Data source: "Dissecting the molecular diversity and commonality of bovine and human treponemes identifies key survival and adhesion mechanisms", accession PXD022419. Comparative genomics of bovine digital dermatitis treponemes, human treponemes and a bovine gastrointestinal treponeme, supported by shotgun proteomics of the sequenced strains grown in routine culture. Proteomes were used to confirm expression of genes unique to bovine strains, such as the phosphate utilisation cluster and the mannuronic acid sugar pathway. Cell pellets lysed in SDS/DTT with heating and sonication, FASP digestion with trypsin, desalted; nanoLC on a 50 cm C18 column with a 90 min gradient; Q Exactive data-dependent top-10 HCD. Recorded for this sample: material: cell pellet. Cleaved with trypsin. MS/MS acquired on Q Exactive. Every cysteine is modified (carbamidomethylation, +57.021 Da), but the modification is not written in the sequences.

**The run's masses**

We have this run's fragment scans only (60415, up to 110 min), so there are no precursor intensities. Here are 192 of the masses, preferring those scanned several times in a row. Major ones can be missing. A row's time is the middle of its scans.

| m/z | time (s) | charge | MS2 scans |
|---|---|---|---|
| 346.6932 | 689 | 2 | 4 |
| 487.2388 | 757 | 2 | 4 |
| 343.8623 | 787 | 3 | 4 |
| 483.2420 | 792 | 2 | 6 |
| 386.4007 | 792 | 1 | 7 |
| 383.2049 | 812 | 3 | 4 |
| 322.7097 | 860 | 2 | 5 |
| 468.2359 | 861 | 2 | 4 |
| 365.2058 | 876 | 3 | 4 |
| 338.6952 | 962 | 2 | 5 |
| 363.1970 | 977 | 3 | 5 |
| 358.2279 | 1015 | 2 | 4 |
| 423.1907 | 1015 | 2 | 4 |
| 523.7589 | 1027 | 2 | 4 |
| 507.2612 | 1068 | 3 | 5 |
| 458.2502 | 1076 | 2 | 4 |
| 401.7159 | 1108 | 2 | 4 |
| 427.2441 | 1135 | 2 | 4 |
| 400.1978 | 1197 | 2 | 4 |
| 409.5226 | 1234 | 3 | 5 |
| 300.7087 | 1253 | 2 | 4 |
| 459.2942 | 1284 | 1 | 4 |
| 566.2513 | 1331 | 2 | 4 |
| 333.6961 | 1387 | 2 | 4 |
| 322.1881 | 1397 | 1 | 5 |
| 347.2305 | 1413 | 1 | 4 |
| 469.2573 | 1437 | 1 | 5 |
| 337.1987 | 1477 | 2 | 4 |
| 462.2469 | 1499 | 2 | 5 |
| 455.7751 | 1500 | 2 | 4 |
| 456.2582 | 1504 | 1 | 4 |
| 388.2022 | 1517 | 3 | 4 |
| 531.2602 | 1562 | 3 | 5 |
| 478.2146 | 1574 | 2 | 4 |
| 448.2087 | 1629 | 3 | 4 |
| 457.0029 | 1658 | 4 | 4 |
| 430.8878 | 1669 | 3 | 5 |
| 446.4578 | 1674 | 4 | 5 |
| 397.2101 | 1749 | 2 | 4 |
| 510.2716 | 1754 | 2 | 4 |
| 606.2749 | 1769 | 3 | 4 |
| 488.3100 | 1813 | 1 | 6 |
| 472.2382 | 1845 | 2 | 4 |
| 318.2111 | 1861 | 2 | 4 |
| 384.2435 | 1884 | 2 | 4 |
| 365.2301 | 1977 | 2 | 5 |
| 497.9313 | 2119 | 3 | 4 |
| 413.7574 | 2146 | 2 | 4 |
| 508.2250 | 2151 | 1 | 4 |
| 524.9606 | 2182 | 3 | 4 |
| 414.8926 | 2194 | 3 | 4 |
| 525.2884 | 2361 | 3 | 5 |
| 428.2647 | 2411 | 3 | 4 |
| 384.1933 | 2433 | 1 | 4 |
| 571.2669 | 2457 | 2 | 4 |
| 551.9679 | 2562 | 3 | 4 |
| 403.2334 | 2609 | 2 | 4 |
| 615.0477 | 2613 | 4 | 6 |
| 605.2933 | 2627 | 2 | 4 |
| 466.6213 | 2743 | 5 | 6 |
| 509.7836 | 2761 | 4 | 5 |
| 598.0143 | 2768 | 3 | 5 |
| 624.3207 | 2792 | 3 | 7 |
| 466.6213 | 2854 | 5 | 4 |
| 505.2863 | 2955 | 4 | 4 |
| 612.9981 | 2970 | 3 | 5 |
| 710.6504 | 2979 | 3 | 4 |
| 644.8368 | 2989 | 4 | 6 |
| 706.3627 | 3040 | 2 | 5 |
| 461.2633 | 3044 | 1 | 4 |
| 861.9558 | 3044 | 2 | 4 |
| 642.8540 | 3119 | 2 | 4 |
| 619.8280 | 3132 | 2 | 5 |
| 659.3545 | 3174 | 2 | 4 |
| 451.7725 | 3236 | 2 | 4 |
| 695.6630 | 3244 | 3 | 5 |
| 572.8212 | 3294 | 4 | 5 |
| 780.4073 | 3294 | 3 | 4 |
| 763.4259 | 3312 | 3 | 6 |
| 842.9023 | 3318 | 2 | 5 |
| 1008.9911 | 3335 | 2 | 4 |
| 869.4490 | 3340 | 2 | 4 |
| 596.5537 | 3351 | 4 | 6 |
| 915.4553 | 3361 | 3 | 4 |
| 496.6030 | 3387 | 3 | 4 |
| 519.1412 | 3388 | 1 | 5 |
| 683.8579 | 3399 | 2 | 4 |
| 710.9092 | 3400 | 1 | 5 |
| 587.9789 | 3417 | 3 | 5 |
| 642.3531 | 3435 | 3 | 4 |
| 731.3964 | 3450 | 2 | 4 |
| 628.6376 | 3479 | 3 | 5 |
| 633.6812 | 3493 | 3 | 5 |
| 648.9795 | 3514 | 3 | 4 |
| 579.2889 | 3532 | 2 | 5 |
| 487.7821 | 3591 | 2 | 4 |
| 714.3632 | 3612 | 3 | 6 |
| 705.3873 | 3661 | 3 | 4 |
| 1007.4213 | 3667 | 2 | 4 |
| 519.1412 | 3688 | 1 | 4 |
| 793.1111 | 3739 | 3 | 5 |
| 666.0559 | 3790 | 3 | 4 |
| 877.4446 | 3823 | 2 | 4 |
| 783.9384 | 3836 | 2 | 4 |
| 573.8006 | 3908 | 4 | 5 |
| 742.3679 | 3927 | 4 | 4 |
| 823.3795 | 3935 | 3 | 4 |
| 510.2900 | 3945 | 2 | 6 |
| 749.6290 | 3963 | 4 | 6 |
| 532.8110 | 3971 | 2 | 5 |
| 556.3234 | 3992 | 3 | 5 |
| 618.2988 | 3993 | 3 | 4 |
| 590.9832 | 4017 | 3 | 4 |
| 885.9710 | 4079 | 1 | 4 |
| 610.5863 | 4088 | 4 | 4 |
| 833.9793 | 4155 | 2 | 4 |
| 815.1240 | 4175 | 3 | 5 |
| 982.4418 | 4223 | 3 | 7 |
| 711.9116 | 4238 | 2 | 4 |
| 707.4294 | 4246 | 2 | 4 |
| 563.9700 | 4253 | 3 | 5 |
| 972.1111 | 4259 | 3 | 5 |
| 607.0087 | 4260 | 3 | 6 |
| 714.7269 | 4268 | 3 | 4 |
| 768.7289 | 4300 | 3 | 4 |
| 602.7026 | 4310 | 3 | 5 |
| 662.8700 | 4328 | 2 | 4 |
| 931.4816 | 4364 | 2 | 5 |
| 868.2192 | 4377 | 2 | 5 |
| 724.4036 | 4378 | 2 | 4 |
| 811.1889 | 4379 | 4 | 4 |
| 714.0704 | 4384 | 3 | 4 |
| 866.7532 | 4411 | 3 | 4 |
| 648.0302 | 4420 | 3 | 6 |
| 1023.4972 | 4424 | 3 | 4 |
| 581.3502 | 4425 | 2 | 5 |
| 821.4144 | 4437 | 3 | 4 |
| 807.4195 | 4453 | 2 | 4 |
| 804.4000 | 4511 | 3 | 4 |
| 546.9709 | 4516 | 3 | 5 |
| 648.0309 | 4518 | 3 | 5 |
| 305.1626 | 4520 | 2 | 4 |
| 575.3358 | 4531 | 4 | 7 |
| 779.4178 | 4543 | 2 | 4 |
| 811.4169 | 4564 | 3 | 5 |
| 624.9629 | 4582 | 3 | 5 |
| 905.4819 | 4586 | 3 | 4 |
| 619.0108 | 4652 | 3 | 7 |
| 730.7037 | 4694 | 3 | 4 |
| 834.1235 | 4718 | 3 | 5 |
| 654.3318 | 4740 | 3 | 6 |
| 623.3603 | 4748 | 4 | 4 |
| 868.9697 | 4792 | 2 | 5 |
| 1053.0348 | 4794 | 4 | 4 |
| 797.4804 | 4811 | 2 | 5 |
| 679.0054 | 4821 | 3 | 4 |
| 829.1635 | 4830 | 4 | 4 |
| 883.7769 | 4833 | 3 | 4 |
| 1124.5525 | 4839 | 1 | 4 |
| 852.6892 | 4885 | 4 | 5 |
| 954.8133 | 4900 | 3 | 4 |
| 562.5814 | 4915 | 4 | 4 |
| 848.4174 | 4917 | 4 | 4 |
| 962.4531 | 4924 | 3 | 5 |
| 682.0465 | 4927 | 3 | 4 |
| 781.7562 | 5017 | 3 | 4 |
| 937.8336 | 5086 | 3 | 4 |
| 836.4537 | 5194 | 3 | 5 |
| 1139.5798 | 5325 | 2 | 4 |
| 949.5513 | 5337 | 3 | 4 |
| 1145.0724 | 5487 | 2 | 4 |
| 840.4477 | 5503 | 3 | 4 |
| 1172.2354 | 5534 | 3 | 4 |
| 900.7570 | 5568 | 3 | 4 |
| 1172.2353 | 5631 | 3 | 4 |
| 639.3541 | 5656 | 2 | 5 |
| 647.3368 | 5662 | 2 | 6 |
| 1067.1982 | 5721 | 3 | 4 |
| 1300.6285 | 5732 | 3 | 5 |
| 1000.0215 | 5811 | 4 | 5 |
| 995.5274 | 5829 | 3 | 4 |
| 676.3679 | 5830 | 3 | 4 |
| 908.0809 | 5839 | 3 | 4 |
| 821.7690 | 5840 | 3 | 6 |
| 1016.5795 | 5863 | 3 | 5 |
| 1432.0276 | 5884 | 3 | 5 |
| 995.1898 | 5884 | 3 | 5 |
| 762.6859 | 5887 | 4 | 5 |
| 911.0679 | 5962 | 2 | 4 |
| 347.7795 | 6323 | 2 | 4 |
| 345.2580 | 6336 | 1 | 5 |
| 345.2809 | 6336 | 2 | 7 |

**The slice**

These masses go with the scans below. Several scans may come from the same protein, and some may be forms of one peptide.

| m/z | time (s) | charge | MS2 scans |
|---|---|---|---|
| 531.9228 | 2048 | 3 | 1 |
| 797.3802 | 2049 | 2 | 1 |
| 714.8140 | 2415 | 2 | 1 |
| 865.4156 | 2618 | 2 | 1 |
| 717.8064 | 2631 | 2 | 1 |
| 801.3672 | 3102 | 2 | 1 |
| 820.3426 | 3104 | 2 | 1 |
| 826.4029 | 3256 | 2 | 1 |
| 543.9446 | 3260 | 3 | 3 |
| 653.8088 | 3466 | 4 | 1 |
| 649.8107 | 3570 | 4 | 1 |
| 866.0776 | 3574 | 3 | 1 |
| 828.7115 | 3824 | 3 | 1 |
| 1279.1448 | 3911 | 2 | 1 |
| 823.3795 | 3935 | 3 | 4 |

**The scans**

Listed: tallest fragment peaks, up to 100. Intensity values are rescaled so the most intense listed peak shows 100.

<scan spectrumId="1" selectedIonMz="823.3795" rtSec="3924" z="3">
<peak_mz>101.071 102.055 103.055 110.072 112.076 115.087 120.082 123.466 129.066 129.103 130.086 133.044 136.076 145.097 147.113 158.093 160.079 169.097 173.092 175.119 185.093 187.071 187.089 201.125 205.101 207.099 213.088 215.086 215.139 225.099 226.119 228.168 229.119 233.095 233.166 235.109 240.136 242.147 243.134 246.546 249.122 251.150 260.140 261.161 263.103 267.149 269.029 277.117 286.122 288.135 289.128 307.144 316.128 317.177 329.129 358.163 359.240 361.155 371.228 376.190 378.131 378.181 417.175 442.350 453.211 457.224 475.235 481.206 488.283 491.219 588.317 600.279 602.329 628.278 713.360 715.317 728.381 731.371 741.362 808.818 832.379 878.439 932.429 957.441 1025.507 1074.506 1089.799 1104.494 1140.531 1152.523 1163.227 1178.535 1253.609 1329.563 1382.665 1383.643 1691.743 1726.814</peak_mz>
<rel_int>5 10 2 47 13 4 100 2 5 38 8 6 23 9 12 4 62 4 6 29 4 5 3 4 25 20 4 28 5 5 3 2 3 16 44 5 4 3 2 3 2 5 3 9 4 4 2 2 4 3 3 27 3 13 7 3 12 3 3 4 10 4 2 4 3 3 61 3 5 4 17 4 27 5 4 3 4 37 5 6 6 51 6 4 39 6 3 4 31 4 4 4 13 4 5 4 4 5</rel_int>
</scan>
Fragment assignments:
ion	m/z
y1 +K	147.113
y2 +C	307.144
y3 +A	378.181
y4 +P	475.235
y5 +L	588.317
y7 +ED	832.379
y9 +EI	1074.506
b2 +MT	233.095
b4 +AG	361.155
y1-H2O	129.103
y1-NH3	130.086
y4-H2O	457.224
b2-H2O	215.086
b3-H2O	286.122
a2	205.101
E immonium	102.055
C(cam) immonium	133.044
Best match: MTAGETWESCIKEIEDLPACK (90%)
Protein: Putative peptidase (ygeY, A0A0B7GUD4, Treponema phagedenis)

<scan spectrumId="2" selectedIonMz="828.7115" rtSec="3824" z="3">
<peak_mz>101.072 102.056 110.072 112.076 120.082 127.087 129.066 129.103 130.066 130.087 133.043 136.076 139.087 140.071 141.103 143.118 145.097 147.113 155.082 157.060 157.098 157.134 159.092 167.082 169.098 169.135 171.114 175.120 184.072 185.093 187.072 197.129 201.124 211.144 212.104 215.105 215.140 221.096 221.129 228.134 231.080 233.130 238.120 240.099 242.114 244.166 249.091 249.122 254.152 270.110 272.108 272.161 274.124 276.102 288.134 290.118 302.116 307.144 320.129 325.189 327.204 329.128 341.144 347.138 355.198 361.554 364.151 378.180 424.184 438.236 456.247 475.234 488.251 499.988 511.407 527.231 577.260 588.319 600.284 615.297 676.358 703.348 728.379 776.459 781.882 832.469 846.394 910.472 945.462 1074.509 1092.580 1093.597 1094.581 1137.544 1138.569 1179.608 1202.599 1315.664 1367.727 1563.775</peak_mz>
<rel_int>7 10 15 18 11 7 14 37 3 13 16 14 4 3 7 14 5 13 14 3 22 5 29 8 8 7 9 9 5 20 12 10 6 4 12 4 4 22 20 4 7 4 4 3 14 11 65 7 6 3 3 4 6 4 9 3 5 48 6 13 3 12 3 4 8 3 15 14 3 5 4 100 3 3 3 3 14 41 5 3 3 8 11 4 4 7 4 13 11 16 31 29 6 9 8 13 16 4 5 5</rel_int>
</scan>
Against scan 1, this peptide measures about 16.00 Da heavier. Recurring here: scan 1's y1, y2, y3, y4, y5 and y9. Shifted by that mass: that scan's b2 to 249.091.
Fragment assignments:
ion	m/z
y1 +K	147.113
y2 +C	307.144
y3 +A	378.180
y4 +P	475.234
y4++	238.120
y5 +L	588.319
y6 +D	703.348
y8 +IE	945.462
y9 +E	1074.509
y10 +K	1202.599
y13++ +SCI	781.882
y14++ +E	846.394
b2 +M[Oxidation]T	249.091
b3 +A	320.129
y1-H2O	129.103
y1-NH3	130.087
y2-NH3	290.118
b2-CH4SO	185.093
b2-H2O	231.080
b3-H2O	302.116
a2	221.096
int(PAC)	329.128
E immonium	102.056
C(cam) immonium	133.043
W immonium	159.092
Best match: M[Oxidation]TAGETWESCIKEIEDLPACK (99%)
Protein: Putative peptidase (ygeY, A0A0B7GUD4, Treponema phagedenis)

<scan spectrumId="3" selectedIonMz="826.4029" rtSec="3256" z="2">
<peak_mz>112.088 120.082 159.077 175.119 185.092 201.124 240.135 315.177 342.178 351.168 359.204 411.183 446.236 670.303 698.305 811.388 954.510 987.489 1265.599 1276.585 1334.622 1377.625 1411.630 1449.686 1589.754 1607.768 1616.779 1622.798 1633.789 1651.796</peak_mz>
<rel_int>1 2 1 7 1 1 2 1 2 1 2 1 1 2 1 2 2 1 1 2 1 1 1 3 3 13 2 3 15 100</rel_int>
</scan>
Fragment assignments:
ion	m/z
y1 +R	175.119
y3 +PS	359.204
y4 +S	446.236
y8	954.510
b2 +GT	159.077
b7	698.305
b8 +I	811.388
y3-NH3	342.178
y11-NH3	1276.585
y12-NH3	1377.625
b3-H2O	240.135
a7	670.303
p	1651.796
R-NH3 immonium	112.088
F immonium	120.082
Best match: GTVTTSEIFFTSPSR, carrying a sodium ion in place of a proton (+21.982 Da) at an undetermined site (40%)
Protein: Putative peptidase (ygeY, A0A0B7GUD4, Treponema phagedenis), if the peptide is right

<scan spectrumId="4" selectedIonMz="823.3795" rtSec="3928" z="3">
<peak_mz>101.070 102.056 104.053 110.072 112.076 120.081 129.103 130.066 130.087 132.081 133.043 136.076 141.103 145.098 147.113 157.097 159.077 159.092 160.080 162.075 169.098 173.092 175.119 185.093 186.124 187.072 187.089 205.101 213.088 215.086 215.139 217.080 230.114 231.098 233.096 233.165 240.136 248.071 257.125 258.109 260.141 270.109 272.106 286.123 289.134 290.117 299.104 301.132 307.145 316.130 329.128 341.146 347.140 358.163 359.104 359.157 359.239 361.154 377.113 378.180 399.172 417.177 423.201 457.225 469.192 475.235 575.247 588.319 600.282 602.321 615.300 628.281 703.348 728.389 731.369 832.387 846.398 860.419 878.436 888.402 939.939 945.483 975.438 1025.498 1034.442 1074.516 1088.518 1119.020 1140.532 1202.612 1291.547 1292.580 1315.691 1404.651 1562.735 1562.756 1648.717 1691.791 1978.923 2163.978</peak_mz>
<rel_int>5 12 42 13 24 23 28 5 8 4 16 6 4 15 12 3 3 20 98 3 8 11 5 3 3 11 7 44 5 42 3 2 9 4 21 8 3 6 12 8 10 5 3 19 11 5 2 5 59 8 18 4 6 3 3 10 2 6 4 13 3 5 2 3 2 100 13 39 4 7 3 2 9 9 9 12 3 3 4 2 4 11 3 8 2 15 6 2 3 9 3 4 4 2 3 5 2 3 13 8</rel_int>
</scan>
The same precursor as scan 1 and at about the same time. Recurring here: scan 1's b4, y1, y2, y3, y4, y5, y7 and y9.
Fragment assignments:
ion	m/z
y1 +K	147.113
y2 +C	307.145
y3 +A	378.180
y4 +P	475.235
y5 +L	588.319
y6 +D	703.348
y7 +E	832.387
y8 +I	945.483
y9 +E	1074.516
y10 +K	1202.612
y11 +I	1315.691
y13 +SC	1562.756
y14 +E	1691.791
y14++	846.398
y16 +TW	1978.923
b2 +MT	233.096
b4 +AG	361.154
y1-H2O	129.103
y1-NH3	130.087
y2-H2O	289.134
y2-NH3	290.117
y4-H2O	457.225
b2-H2O	215.086
b3-H2O	286.123
a2	205.101
int(PA-CO)	141.103
int(TA-CO)	145.098
int(GE-CO)	159.077
int(PA)	169.098
int(TA)	173.092
int(GE)	187.072
int(ET-H2O)	213.088
int(ES)	217.080
int(TAG)	230.114
int(ET)	231.098
int(SC)	248.071
int(AGE)	258.109
int(WE)	316.130
int(PAC)	329.128
int(IED)	358.163
int(ESC-H2O)	359.104
int(TAGE)	359.157
int(ESC)	377.113
int(ETW)	417.177
E immonium	102.056
M immonium	104.053
C(cam) immonium	133.043
W immonium	159.092
Best match: MTAGETWESCIKEIEDLPACK (99%)
Protein: Putative peptidase (ygeY, A0A0B7GUD4, Treponema phagedenis)

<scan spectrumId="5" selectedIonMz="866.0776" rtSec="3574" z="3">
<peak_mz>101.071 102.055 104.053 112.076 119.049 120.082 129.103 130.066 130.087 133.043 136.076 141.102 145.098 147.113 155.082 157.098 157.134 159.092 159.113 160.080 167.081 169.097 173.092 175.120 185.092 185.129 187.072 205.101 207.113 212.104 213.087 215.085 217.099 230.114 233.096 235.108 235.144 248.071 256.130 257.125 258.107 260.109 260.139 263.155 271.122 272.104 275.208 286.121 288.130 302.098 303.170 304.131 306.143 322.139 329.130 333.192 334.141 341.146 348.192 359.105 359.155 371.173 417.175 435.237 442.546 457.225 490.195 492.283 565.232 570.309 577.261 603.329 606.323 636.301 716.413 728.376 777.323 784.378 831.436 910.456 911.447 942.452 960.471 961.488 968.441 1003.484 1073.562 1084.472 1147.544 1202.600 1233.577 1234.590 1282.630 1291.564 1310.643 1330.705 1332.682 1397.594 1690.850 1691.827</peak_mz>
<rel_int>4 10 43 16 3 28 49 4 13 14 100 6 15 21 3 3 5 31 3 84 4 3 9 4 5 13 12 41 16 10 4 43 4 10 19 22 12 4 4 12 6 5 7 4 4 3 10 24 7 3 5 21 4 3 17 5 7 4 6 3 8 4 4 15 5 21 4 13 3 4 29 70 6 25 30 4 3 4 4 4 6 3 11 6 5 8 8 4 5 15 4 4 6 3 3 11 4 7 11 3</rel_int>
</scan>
Against scan 1, the neutral mass is about 128.09 Da heavier. Recurring here: scan 1's b2 and y1. Shifted by that mass: that scan's y2 to 435.237 (y3 here), y4 to 603.329 (y5 here), y5 to 716.413 (y6 here), y7 to 960.471 (y8 here), y9 to 1202.600 (y10 here).
Fragment assignments:
ion	m/z
y1 +K	147.113
y2 +K	275.208
y3 +C	435.237
y5 +PA	603.329
y6 +L	716.413
y7 +D	831.436
y8 +E	960.471
y9 +I	1073.562
y10 +E	1202.600
y11 +K	1330.705
y14 +SCI	1690.850
y15++ +E	910.456
y16++ +W	1003.484
b2 +MT	233.096
b3 +A	304.131
b5 +GE	490.195
b7 +TW	777.323
y1-H2O	129.103
y1-NH3	130.087
b2-H2O	215.085
b3-H2O	286.121
a2	205.101
int(TAG-H2O)	212.104
int(TAG)	230.114
int(AGE)	258.107
int(PAC)	329.130
int(TAGE)	359.155
int(ETW)	417.175
int(PACK)	457.225
E immonium	102.055
M immonium	104.053
C(cam) immonium	133.043
W immonium	159.092
Best match: MTAGETWESCIKEIEDLPACKK (99%)
Protein: Putative peptidase (ygeY, A0A0B7GUD4, Treponema phagedenis)

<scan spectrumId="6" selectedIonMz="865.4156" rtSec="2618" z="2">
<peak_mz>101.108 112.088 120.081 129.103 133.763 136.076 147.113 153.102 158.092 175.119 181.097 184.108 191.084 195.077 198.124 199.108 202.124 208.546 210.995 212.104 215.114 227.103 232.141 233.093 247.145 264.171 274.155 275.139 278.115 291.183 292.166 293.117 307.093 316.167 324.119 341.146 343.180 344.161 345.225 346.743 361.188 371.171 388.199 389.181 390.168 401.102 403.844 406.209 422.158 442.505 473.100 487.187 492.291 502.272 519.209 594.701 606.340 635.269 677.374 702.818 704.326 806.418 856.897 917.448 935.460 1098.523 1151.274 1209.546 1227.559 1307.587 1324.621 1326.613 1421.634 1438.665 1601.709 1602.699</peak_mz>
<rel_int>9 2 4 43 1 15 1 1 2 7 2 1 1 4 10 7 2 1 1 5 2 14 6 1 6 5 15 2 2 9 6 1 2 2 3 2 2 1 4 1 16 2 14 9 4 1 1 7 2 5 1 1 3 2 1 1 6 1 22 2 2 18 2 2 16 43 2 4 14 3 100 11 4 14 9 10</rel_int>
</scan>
Fragment assignments:
ion	m/z
y1 +R	175.119
y2 +G	232.141
y3 +L	345.225
y4 +F	492.291
y5 +N	606.340
y6 +A	677.374
y7 +E	806.418
y8 +E	935.460
y9 +Y	1098.523
y10 +E	1227.559
y11 +P	1324.621
y12 +N	1438.665
b2 +KY	292.166
b3 +N	406.209
y1-NH3	158.092
y2-NH3	215.114
y8-H2O	917.448
y10-H2O	1209.546
y11-NH3	1307.587
y12-NH3	1421.634
b2-H2O	274.155
b2-NH3	275.139
b3-H2O	388.199
b3-NH3	389.181
a1	101.108
a2	264.171
p-NH3++	856.897
int(NP-CO)	184.108
int(PE-CO)	199.108
int(NP)	212.104
int(PE)	227.103
int(YN)	278.115
int(NPE)	341.146
int(PEY)	390.168
int(EYE)	422.158
int(PEYE)	519.209
R-NH3 immonium	112.088
F immonium	120.081
Y immonium	136.076
Best match: KYNPEYEEANFLGR (99%)
Protein: Putative peptidase (ygeY, A0A0B7GUD4, Treponema phagedenis)

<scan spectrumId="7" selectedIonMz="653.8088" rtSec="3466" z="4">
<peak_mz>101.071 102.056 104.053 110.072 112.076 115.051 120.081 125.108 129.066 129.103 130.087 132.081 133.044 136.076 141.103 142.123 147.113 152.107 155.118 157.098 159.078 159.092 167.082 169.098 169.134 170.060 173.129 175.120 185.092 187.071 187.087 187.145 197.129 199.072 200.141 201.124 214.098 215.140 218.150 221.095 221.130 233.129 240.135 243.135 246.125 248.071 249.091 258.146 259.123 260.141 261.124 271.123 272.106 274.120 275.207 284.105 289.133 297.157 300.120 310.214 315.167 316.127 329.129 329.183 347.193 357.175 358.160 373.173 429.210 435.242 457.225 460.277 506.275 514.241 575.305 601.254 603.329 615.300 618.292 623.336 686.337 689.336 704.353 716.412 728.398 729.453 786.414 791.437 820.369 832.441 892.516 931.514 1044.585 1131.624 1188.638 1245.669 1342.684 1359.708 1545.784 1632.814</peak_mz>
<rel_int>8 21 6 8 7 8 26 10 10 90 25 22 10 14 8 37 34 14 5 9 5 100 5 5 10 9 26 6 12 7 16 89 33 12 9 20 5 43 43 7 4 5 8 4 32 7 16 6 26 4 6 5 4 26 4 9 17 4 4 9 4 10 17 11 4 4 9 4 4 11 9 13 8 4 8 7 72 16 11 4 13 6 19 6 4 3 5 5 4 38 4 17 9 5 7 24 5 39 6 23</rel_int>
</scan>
Against scan 5, the neutral mass is about 16.00 Da heavier. The peaks in common include that scan's y1, y2, y3, y5 and y6. Moved by the same mass: that scan's b2 to 249.091.
Fragment assignments:
ion	m/z
y1 +K	147.113
y2 +K	275.207
y3 +C	435.242
y4 +A	506.275
y5 +P	603.329
y6 +L	716.412
b2 +M[Oxidation]T	249.091
y1-H2O	129.103
y1-NH3	130.087
b2-CH4SO	185.092
a2	221.095
E immonium	102.056
M immonium	104.053
C(cam) immonium	133.044
W immonium	159.092
Best match: M[Oxidation]TAGETWESCIKEIEDLPACKK (90%)
Protein: Putative peptidase (ygeY, A0A0B7GUD4, Treponema phagedenis)
Likely interfering peptide: LTLSWNGGSLVKEDLEAK [z=3] - b2 215.140, y2 218.150, y3 347.193, y4 460.277, y5 575.305, y7 832.441, y8 931.514, y10 1131.624, y12 1245.669, y13 1359.708, y14 1545.784

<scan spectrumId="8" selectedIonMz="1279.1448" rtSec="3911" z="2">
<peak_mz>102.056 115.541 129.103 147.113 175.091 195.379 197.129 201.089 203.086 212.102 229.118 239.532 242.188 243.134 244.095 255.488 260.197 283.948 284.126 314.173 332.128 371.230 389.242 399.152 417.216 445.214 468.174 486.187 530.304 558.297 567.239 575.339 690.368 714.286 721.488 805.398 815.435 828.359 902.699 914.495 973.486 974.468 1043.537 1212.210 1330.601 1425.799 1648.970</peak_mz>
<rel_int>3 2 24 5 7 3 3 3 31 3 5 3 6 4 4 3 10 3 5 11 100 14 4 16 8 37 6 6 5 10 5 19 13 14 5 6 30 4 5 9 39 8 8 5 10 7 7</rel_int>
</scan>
Fragment assignments:
ion	m/z
y1 +K	147.113
y2 +I	260.197
y3 +E	389.242
y5 +SV	575.339
y6 +D	690.368
y7 +D	805.398
y9 +PA	973.486
y12 +NEN	1330.601
b2 +MA	203.086
b3 +E	332.128
b4 +I	445.214
b5 +L	558.297
b7 +KE	815.435
b8 +V	914.495
b9 +E	1043.537
y1-H2O	129.103
y2-H2O	242.188
y3-H2O	371.230
a2	175.091
a4	417.216
a5	530.304
int(AE)	201.089
int(NP)	212.102
int(EV)	229.118
int(EI)	243.134
int(NE)	244.095
int(PAD)	284.126
int(AEI)	314.173
int(PADD)	399.152
int(PADDS)	486.187
E immonium	102.056
Best match: MAEILKEVEALNENPADDSVEIK (99%)
Protein: Putative peptidase (ygeY, A0A0B7GUD4, Treponema phagedenis)

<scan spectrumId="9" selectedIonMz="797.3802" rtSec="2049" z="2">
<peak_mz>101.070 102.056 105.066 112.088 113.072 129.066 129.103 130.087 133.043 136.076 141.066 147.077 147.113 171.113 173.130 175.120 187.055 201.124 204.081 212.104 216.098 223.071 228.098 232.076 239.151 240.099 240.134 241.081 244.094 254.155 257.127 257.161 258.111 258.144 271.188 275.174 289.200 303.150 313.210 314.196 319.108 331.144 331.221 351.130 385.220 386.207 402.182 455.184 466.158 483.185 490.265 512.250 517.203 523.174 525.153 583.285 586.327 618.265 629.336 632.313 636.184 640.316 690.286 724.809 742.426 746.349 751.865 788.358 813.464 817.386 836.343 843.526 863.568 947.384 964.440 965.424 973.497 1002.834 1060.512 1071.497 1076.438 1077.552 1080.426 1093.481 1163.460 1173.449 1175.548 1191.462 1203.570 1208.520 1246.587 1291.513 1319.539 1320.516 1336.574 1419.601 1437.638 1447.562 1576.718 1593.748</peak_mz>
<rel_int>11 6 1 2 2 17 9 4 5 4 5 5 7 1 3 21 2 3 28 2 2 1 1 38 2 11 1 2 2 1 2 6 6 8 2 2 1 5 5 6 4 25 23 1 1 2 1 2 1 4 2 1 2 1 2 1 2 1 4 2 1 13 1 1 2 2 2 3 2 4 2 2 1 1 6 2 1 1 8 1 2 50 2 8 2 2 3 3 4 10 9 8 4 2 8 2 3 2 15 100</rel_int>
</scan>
Fragment assignments:
ion	m/z
y1 +R	175.120
y2 +R	331.221
y9	1077.552
y11++ +AD	632.313
b2 +CA	232.076
b3 +V	331.144
b4 +A	402.182
y2-H2O	313.210
y2-NH3	314.196
y5-NH3	629.336
y6-NH3	742.426
y7-NH3	813.464
y8-NH3	973.497
y10-NH3	1175.548
y11-NH3	1246.587
a1	133.043
a2	204.081
a3	303.150
p	1593.748
int(SCA)	319.108
int(LDR)	385.220
R-NH3 immonium	112.088
Best match: CAVADSCAISLDRR (90%)
Protein: Putative peptidase (ygeY, A0A0B7GUD4, Treponema phagedenis)

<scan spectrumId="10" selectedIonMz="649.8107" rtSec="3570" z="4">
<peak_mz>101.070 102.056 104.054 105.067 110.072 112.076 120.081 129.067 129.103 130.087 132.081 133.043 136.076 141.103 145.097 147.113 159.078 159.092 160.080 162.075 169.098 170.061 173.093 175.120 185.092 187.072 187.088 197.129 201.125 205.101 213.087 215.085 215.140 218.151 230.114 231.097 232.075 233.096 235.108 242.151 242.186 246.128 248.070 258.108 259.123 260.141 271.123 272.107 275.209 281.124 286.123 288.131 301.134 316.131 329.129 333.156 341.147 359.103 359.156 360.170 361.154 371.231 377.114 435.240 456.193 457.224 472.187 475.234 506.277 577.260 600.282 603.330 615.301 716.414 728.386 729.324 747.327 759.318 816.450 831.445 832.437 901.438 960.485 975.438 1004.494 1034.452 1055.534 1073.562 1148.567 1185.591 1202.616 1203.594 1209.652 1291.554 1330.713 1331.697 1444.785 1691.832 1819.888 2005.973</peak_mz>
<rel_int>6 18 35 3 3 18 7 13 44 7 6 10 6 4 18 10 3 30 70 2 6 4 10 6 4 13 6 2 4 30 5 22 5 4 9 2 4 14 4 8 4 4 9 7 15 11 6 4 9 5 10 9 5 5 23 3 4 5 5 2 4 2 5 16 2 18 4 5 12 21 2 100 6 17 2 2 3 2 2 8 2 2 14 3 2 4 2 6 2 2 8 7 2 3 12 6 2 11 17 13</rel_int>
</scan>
The same neutral mass as scan 5, in a different charge state and at about the same time. Shared peaks include scan 5's y3, y5, y6, y7, y8, y9, y10 and y11.
Fragment assignments:
ion	m/z
y1 +K	147.113
y2 +K	275.209
y3 +C	435.240
y4 +A	506.277
y5 +P	603.330
y6 +L	716.414
y7 +D	831.445
y8 +E	960.485
y9 +I	1073.562
y10 +E	1202.616
y11 +K	1330.713
y15	1819.888
y16 +W	2005.973
b2 +MT	233.096
b4 +AG	361.154
y1-H2O	129.103
y1-NH3	130.087
y10-NH3	1185.591
y15-H2O++	901.438
b2-H2O	215.085
b3-H2O	286.123
b5-H2O	472.187
b7-H2O	759.318
a2	205.101
int(AG-CO)	101.070
int(AG)	129.067
int(PA-CO)	141.103
int(TA-CO)	145.097
int(GE-CO)	159.078
int(PA)	169.098
int(TA)	173.093
int(GE)	187.072
int(ET-H2O)	213.087
int(TAG)	230.114
int(ET)	231.097
int(AC)	232.075
int(IK)	242.186
int(SC)	248.070
int(AGE)	258.108
int(WE)	316.131
int(PAC)	329.129
int(ESC-H2O)	359.103
int(TAGE)	359.156
int(ACK)	360.170
int(IKE)	371.231
int(ESC)	377.114
int(PACK)	457.224
E immonium	102.056
M immonium	104.054
C(cam) immonium	133.043
W immonium	159.092
Best match: MTAGETWESCIKEIEDLPACKK (99%)
Protein: Putative peptidase (ygeY, A0A0B7GUD4, Treponema phagedenis)

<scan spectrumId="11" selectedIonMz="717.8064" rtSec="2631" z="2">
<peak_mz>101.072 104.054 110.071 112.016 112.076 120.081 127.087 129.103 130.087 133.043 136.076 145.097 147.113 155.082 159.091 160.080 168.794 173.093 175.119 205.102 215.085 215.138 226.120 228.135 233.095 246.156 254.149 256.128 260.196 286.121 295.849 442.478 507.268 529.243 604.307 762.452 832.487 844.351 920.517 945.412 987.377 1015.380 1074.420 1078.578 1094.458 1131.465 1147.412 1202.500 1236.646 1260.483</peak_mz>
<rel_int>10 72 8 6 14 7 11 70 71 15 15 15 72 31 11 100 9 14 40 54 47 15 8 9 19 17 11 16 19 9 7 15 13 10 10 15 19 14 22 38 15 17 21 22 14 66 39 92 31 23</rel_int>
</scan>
Compared with scan 4, this peptide measures about 1033.52 Da lighter. Shared peaks include scan 4's b2 and y1. Shifted by that mass: scan 4's y16 to 945.412 (y7 here).
Fragment assignments:
ion	m/z
y1 +K	147.113
y2 +I	260.196
y4 +SC	507.268
y6 +WE[Cation:Na]	844.351
y7 +T	945.412
y9 +GE	1131.465
y10 +A	1202.500
b2 +MT	233.095
b9	1015.380
y1-H2O	129.103
y1-NH3	130.087
b2-H2O	215.085
b3-H2O	286.121
a2	205.102
a9	987.377
int(TA-CO)	145.097
int(TA-H2O)	155.082
int(TA)	173.093
M immonium	104.054
C(cam) immonium	133.043
W immonium	159.091
Best match: MTAGETWESCIK + a sodium ion in place of a proton (+21.982 Da) (site open) (90%)
Protein: Putative peptidase (ygeY, A0A0B7GUD4, Treponema phagedenis)

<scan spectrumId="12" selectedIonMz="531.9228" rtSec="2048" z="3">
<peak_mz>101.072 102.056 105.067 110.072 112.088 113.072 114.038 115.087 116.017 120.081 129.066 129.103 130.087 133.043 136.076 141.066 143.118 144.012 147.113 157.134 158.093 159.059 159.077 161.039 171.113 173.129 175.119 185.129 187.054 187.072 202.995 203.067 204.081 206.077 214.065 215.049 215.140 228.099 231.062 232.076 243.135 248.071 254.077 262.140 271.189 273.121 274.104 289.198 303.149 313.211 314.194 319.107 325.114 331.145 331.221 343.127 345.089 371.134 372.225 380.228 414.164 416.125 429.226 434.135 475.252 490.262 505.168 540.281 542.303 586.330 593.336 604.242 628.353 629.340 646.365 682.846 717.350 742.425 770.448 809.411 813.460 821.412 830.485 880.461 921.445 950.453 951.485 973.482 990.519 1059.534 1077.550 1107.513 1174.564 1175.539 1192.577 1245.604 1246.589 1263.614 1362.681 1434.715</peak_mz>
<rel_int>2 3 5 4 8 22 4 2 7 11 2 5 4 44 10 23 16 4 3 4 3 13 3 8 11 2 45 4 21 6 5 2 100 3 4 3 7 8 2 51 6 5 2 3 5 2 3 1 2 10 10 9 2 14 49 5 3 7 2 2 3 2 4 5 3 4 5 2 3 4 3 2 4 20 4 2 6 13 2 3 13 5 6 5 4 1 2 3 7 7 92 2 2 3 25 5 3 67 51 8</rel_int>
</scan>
Same neutral mass as scan 9, at another charge and at about the same time. The peaks in common include scan 9's b2, b3, y1, y2 and y9.
Fragment assignments:
ion	m/z
y1 +R	175.119
y2 +R	331.221
y5 +SLD	646.365
y6++ +I	380.228
y7 +A	830.485
y8 +C	990.519
y9 +S	1077.550
y10 +D	1192.577
y11 +A	1263.614
y12 +V	1362.681
b2 +CA	232.076
b3 +V	331.145
b6 +ADS	604.242
y1-NH3	158.093
y2-H2O	313.211
y2-NH3	314.194
y3-NH3	429.226
y4-NH3	542.303
y5-H2O	628.353
y5-NH3	629.340
y6-NH3	742.425
y7-NH3	813.460
y8-NH3	973.482
y9-H2O	1059.534
y10-H2O	1174.564
y11-H2O	1245.604
y11-NH3	1246.589
b2-H2O	214.065
a1	133.043
a2	204.081
a3	303.149
int(AV-CO)	143.118
int(AI-CO)	157.134
int(AD-CO)	159.077
int(AV)	171.113
int(AI)	185.129
int(AD)	187.072
int(DS)	203.067
int(SC)	248.071
int(ADS)	274.104
int(SCA)	319.107
int(ADSC)	434.135
R-NH3 immonium	112.088
Best match: CAVADSCAISLDRR (99%)
Protein: Putative peptidase (ygeY, A0A0B7GUD4, Treponema phagedenis)

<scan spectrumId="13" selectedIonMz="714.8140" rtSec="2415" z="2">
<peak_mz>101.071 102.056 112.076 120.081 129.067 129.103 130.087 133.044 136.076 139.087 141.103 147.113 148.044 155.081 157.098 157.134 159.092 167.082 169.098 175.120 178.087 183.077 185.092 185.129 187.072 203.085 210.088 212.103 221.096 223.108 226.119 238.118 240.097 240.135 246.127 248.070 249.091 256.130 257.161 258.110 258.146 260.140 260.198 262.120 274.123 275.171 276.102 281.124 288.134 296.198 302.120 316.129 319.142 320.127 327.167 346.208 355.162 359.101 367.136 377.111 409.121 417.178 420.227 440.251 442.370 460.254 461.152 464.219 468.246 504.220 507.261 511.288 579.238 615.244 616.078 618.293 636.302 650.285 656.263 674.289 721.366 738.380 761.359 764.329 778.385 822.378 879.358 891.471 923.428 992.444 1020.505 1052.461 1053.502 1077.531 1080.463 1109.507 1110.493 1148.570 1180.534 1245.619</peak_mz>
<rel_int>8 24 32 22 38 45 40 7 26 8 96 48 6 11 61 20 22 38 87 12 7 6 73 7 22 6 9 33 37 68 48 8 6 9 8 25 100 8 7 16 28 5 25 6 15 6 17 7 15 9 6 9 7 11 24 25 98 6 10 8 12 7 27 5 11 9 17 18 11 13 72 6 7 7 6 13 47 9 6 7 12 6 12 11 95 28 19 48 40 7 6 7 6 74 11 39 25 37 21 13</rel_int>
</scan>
Relative to scan 2, this peptide measures about 1055.50 Da lighter. Shared peaks include scan 2's b2, b3 and y1.
Fragment assignments:
ion	m/z
y1 +K	147.113
y2 +I	260.198
y3 +C	420.227
y4 +S	507.261
y5 +E	636.302
y6 +W	822.378
y7 +T	923.428
y8 +E	1052.461
y9 +G	1109.507
y10 +A	1180.534
b2 +M[Oxidation]T	249.091
b3 +A	320.127
y1-H2O	129.103
y1-NH3	130.087
y5-H2O	618.293
b2-CH4SO	185.092
b3-CH4SO	256.130
b3-H2O	302.120
a2	221.096
int(AGE-H2O)	240.097
int(AGE)	258.110
int(ESC-H2O)	359.101
int(ESC)	377.111
int(ETW)	417.178
E immonium	102.056
C(cam) immonium	133.044
W immonium	159.092
Best match: M[Oxidation]TAGETWESCIK (99%)
Protein: Putative peptidase (ygeY, A0A0B7GUD4, Treponema phagedenis)
Likely interfering peptide: LAPAGEIGGGFNAQK [z=2] - b2 185.129, y2 275.171, y3 346.208, y4 460.254, y7 721.366, y8 778.385, y9 891.471, y10 1020.505, y11 1077.531, y12 1148.570, y13 1245.619

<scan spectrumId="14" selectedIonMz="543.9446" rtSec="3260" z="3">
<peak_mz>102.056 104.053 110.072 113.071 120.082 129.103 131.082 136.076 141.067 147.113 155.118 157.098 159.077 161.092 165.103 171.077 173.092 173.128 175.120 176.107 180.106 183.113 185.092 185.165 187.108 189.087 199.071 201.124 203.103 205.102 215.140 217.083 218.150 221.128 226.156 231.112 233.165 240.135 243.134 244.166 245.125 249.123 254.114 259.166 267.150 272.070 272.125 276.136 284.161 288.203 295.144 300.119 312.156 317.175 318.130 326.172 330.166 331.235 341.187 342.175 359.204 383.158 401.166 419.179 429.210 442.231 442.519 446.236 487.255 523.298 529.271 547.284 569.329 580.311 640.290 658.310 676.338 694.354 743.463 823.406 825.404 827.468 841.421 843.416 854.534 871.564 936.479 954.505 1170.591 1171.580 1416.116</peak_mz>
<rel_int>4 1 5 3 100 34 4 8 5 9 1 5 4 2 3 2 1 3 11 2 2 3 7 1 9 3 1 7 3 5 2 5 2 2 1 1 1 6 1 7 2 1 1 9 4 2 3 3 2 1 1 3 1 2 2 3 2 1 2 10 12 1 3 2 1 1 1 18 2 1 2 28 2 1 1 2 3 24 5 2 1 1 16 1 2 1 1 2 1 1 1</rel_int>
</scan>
Fragment assignments:
ion	m/z
y1 +R	175.120
y3 +PS	359.204
y3++	180.106
y4 +S	446.236
y5 +T	547.284
y6 +F	694.354
y7 +F	841.421
y8 +I	954.505
y10 +SE	1170.591
b2 +GT	159.077
y2-NH3	245.125
y3-NH3	342.175
y4-NH3	429.210
y6-H2O	676.338
y7-H2O	823.406
b2-H2O	141.067
b3-H2O	240.135
b5-H2O	442.231
b7-H2O	658.310
a2	131.082
int(SP-CO)	157.098
int(TS-CO)	161.092
int(TS-H2O)	171.077
int(TV-CO)	173.128
int(TV-H2O)	183.113
int(SP)	185.092
int(TS)	189.087
int(SE-H2O)	199.071
int(TV)	201.124
int(TT)	203.103
int(EI-CO)	215.140
int(SE)	217.083
int(FT-CO)	221.128
int(FT-H2O)	231.112
int(EI)	243.134
int(FT)	249.123
int(SPS-H2O)	254.114
int(FF-CO)	267.150
int(SPS)	272.125
int(FF)	295.144
int(TSE-H2O)	300.119
int(SEI-H2O)	312.156
int(TSE)	318.130
int(SEI)	330.166
int(TTSE)	419.179
E immonium	102.056
F immonium	120.082
Best match: GTVTTSEIFFTSPSR (99%)
Protein: Putative peptidase (ygeY, A0A0B7GUD4, Treponema phagedenis)

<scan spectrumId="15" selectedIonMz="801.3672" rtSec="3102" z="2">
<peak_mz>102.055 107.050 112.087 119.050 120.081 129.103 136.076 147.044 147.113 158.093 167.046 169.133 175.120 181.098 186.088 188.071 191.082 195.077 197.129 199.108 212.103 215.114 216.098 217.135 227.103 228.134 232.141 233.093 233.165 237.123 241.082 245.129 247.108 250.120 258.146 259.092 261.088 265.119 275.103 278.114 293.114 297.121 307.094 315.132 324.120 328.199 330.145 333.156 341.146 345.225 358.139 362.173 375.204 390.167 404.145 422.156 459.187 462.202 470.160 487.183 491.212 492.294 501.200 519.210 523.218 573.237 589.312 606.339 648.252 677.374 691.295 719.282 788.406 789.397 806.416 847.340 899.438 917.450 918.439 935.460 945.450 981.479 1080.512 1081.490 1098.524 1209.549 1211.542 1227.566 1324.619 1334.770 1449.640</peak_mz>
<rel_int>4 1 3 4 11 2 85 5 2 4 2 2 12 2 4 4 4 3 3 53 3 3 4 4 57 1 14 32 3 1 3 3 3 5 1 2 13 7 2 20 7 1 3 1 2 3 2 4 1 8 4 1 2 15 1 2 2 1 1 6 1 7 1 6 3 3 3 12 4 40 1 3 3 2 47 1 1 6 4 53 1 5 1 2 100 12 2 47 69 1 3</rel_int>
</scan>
Relative to scan 6, this peptide measures about 128.10 Da lighter. Shared peaks include scan 6's y4, y5, y6, y7, y8, y9, y10 and y11. Moved by the same mass: that scan's b3 to 278.114 (b2 here).
Fragment assignments:
ion	m/z
y1 +R	175.120
y2 +G	232.141
y3 +L	345.225
y4 +F	492.294
y5 +N	606.339
y6 +A	677.374
y7 +E	806.416
y8 +E	935.460
y9 +Y	1098.524
y10 +E	1227.566
y11 +P	1324.619
b2 +YN	278.114
y1-NH3	158.093
y2-NH3	215.114
y3-NH3	328.199
y5-NH3	589.312
y7-H2O	788.406
y7-NH3	789.397
y8-H2O	917.450
y8-NH3	918.439
y9-H2O	1080.512
y9-NH3	1081.490
y10-H2O	1209.549
b2-NH3	261.088
b3-NH3	358.139
b4-NH3	487.183
a2	250.120
int(AN)	186.088
int(PE-CO)	199.108
int(NP)	212.103
int(PE)	227.103
int(EE-H2O)	241.082
int(EE)	259.092
int(EY-CO)	265.119
int(EY-H2O)	275.103
int(EY)	293.114
int(EAN-H2O)	297.121
int(EAN)	315.132
int(ANF)	333.156
int(NPE)	341.146
int(NFL)	375.204
int(PEY)	390.167
int(EYE-H2O)	404.145
int(EYE)	422.156
int(EANF)	462.202
int(PEYE)	519.210
int(PEYEE)	648.252
E immonium	102.055
R-NH3 immonium	112.087
F immonium	120.081
Y immonium	136.076
Best match: YNPEYEEANFLGR (99%)
Protein: Putative peptidase (ygeY, A0A0B7GUD4, Treponema phagedenis)

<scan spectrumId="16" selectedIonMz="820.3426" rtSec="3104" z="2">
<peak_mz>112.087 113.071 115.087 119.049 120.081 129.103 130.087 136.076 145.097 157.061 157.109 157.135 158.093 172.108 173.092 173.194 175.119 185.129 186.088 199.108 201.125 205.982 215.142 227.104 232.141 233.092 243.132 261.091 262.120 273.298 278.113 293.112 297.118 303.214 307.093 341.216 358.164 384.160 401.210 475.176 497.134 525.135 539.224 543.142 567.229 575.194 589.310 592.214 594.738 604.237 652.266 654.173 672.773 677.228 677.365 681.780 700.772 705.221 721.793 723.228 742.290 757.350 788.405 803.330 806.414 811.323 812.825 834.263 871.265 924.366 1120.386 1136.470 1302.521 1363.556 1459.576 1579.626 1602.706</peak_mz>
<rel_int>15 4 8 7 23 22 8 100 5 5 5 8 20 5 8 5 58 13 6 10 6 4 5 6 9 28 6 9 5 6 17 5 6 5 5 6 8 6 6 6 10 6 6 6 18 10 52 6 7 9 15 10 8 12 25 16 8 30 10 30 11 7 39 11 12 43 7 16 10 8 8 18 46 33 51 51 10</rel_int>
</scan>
Against scan 15, this peptide measures about 37.95 Da heavier. The peaks in common include that scan's b2, y1, y2 and y7. Moved by the same mass: scan 15's y9 to 1136.470.
Fragment assignments:
ion	m/z
y1 +R	175.119
y2 +G	232.141
y7	806.414
y9 +YE[Cation:Ca]	1136.470
y11++ +PE	681.780
b2 +YN	278.113
b6	834.263
y1-H2O	157.109
y1-NH3	158.093
y5-NH3	589.310
y7-H2O	788.405
y11-H2O++	672.773
y12-NH3	1459.576
b2-NH3	261.091
int(AN)	186.088
int(PE-CO)	199.108
int(PE)	227.104
int(NF)	262.120
int(EY)	293.112
R-NH3 immonium	112.087
F immonium	120.081
Y immonium	136.076
Best match: YNPEYEEANFLGR + a calcium ion in place of two protons (+37.947 Da) (site open) (90%)
Protein: Putative peptidase (ygeY, A0A0B7GUD4, Treponema phagedenis)

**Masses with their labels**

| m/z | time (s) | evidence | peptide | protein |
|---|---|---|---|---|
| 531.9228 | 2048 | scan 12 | CAVADSCAISLDRR | ygeY |
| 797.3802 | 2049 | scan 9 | CAVADSCAISLDRR | ygeY |
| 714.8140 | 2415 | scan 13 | M[Oxidation]TAGETWESCIK | ygeY |
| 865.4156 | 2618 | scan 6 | KYNPEYEEANFLGR | ygeY |
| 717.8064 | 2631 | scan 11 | MTAGETWESCIK and a sodium ion in place of a proton (+21.982 Da), position not fixed by the fragments | ygeY |
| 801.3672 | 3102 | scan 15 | YNPEYEEANFLGR | ygeY |
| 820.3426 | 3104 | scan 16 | YNPEYEEANFLGR plus a calcium ion in place of two protons (+37.947 Da), site not determined | ygeY |
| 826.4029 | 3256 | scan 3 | GTVTTSEIFFTSPSR + a sodium ion in place of a proton (+21.982 Da) (site open) (only a guess) | ygeY, if the peptide is right |
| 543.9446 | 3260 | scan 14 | GTVTTSEIFFTSPSR | ygeY |
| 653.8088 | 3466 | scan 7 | M[Oxidation]TAGETWESCIKEIEDLPACKK | ygeY |
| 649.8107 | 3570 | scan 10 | MTAGETWESCIKEIEDLPACKK | ygeY |
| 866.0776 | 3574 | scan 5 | MTAGETWESCIKEIEDLPACKK | ygeY |
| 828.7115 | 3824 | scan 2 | M[Oxidation]TAGETWESCIKEIEDLPACK | ygeY |
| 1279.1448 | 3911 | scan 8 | MAEILKEVEALNENPADDSVEIK | ygeY |
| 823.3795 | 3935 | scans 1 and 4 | MTAGETWESCIKEIEDLPACK | ygeY |

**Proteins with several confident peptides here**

- Scans 1, 2, 4, 5, 6, 7, 8, 9, 10, 11, 12, 13, 14, 15 and 16: 8 peptides of Putative peptidase (ygeY, A0A0B7GUD4, Treponema phagedenis). These scans cover residues 214-236 and 245-309 of its 440 residues. Scan 3 may belong here too.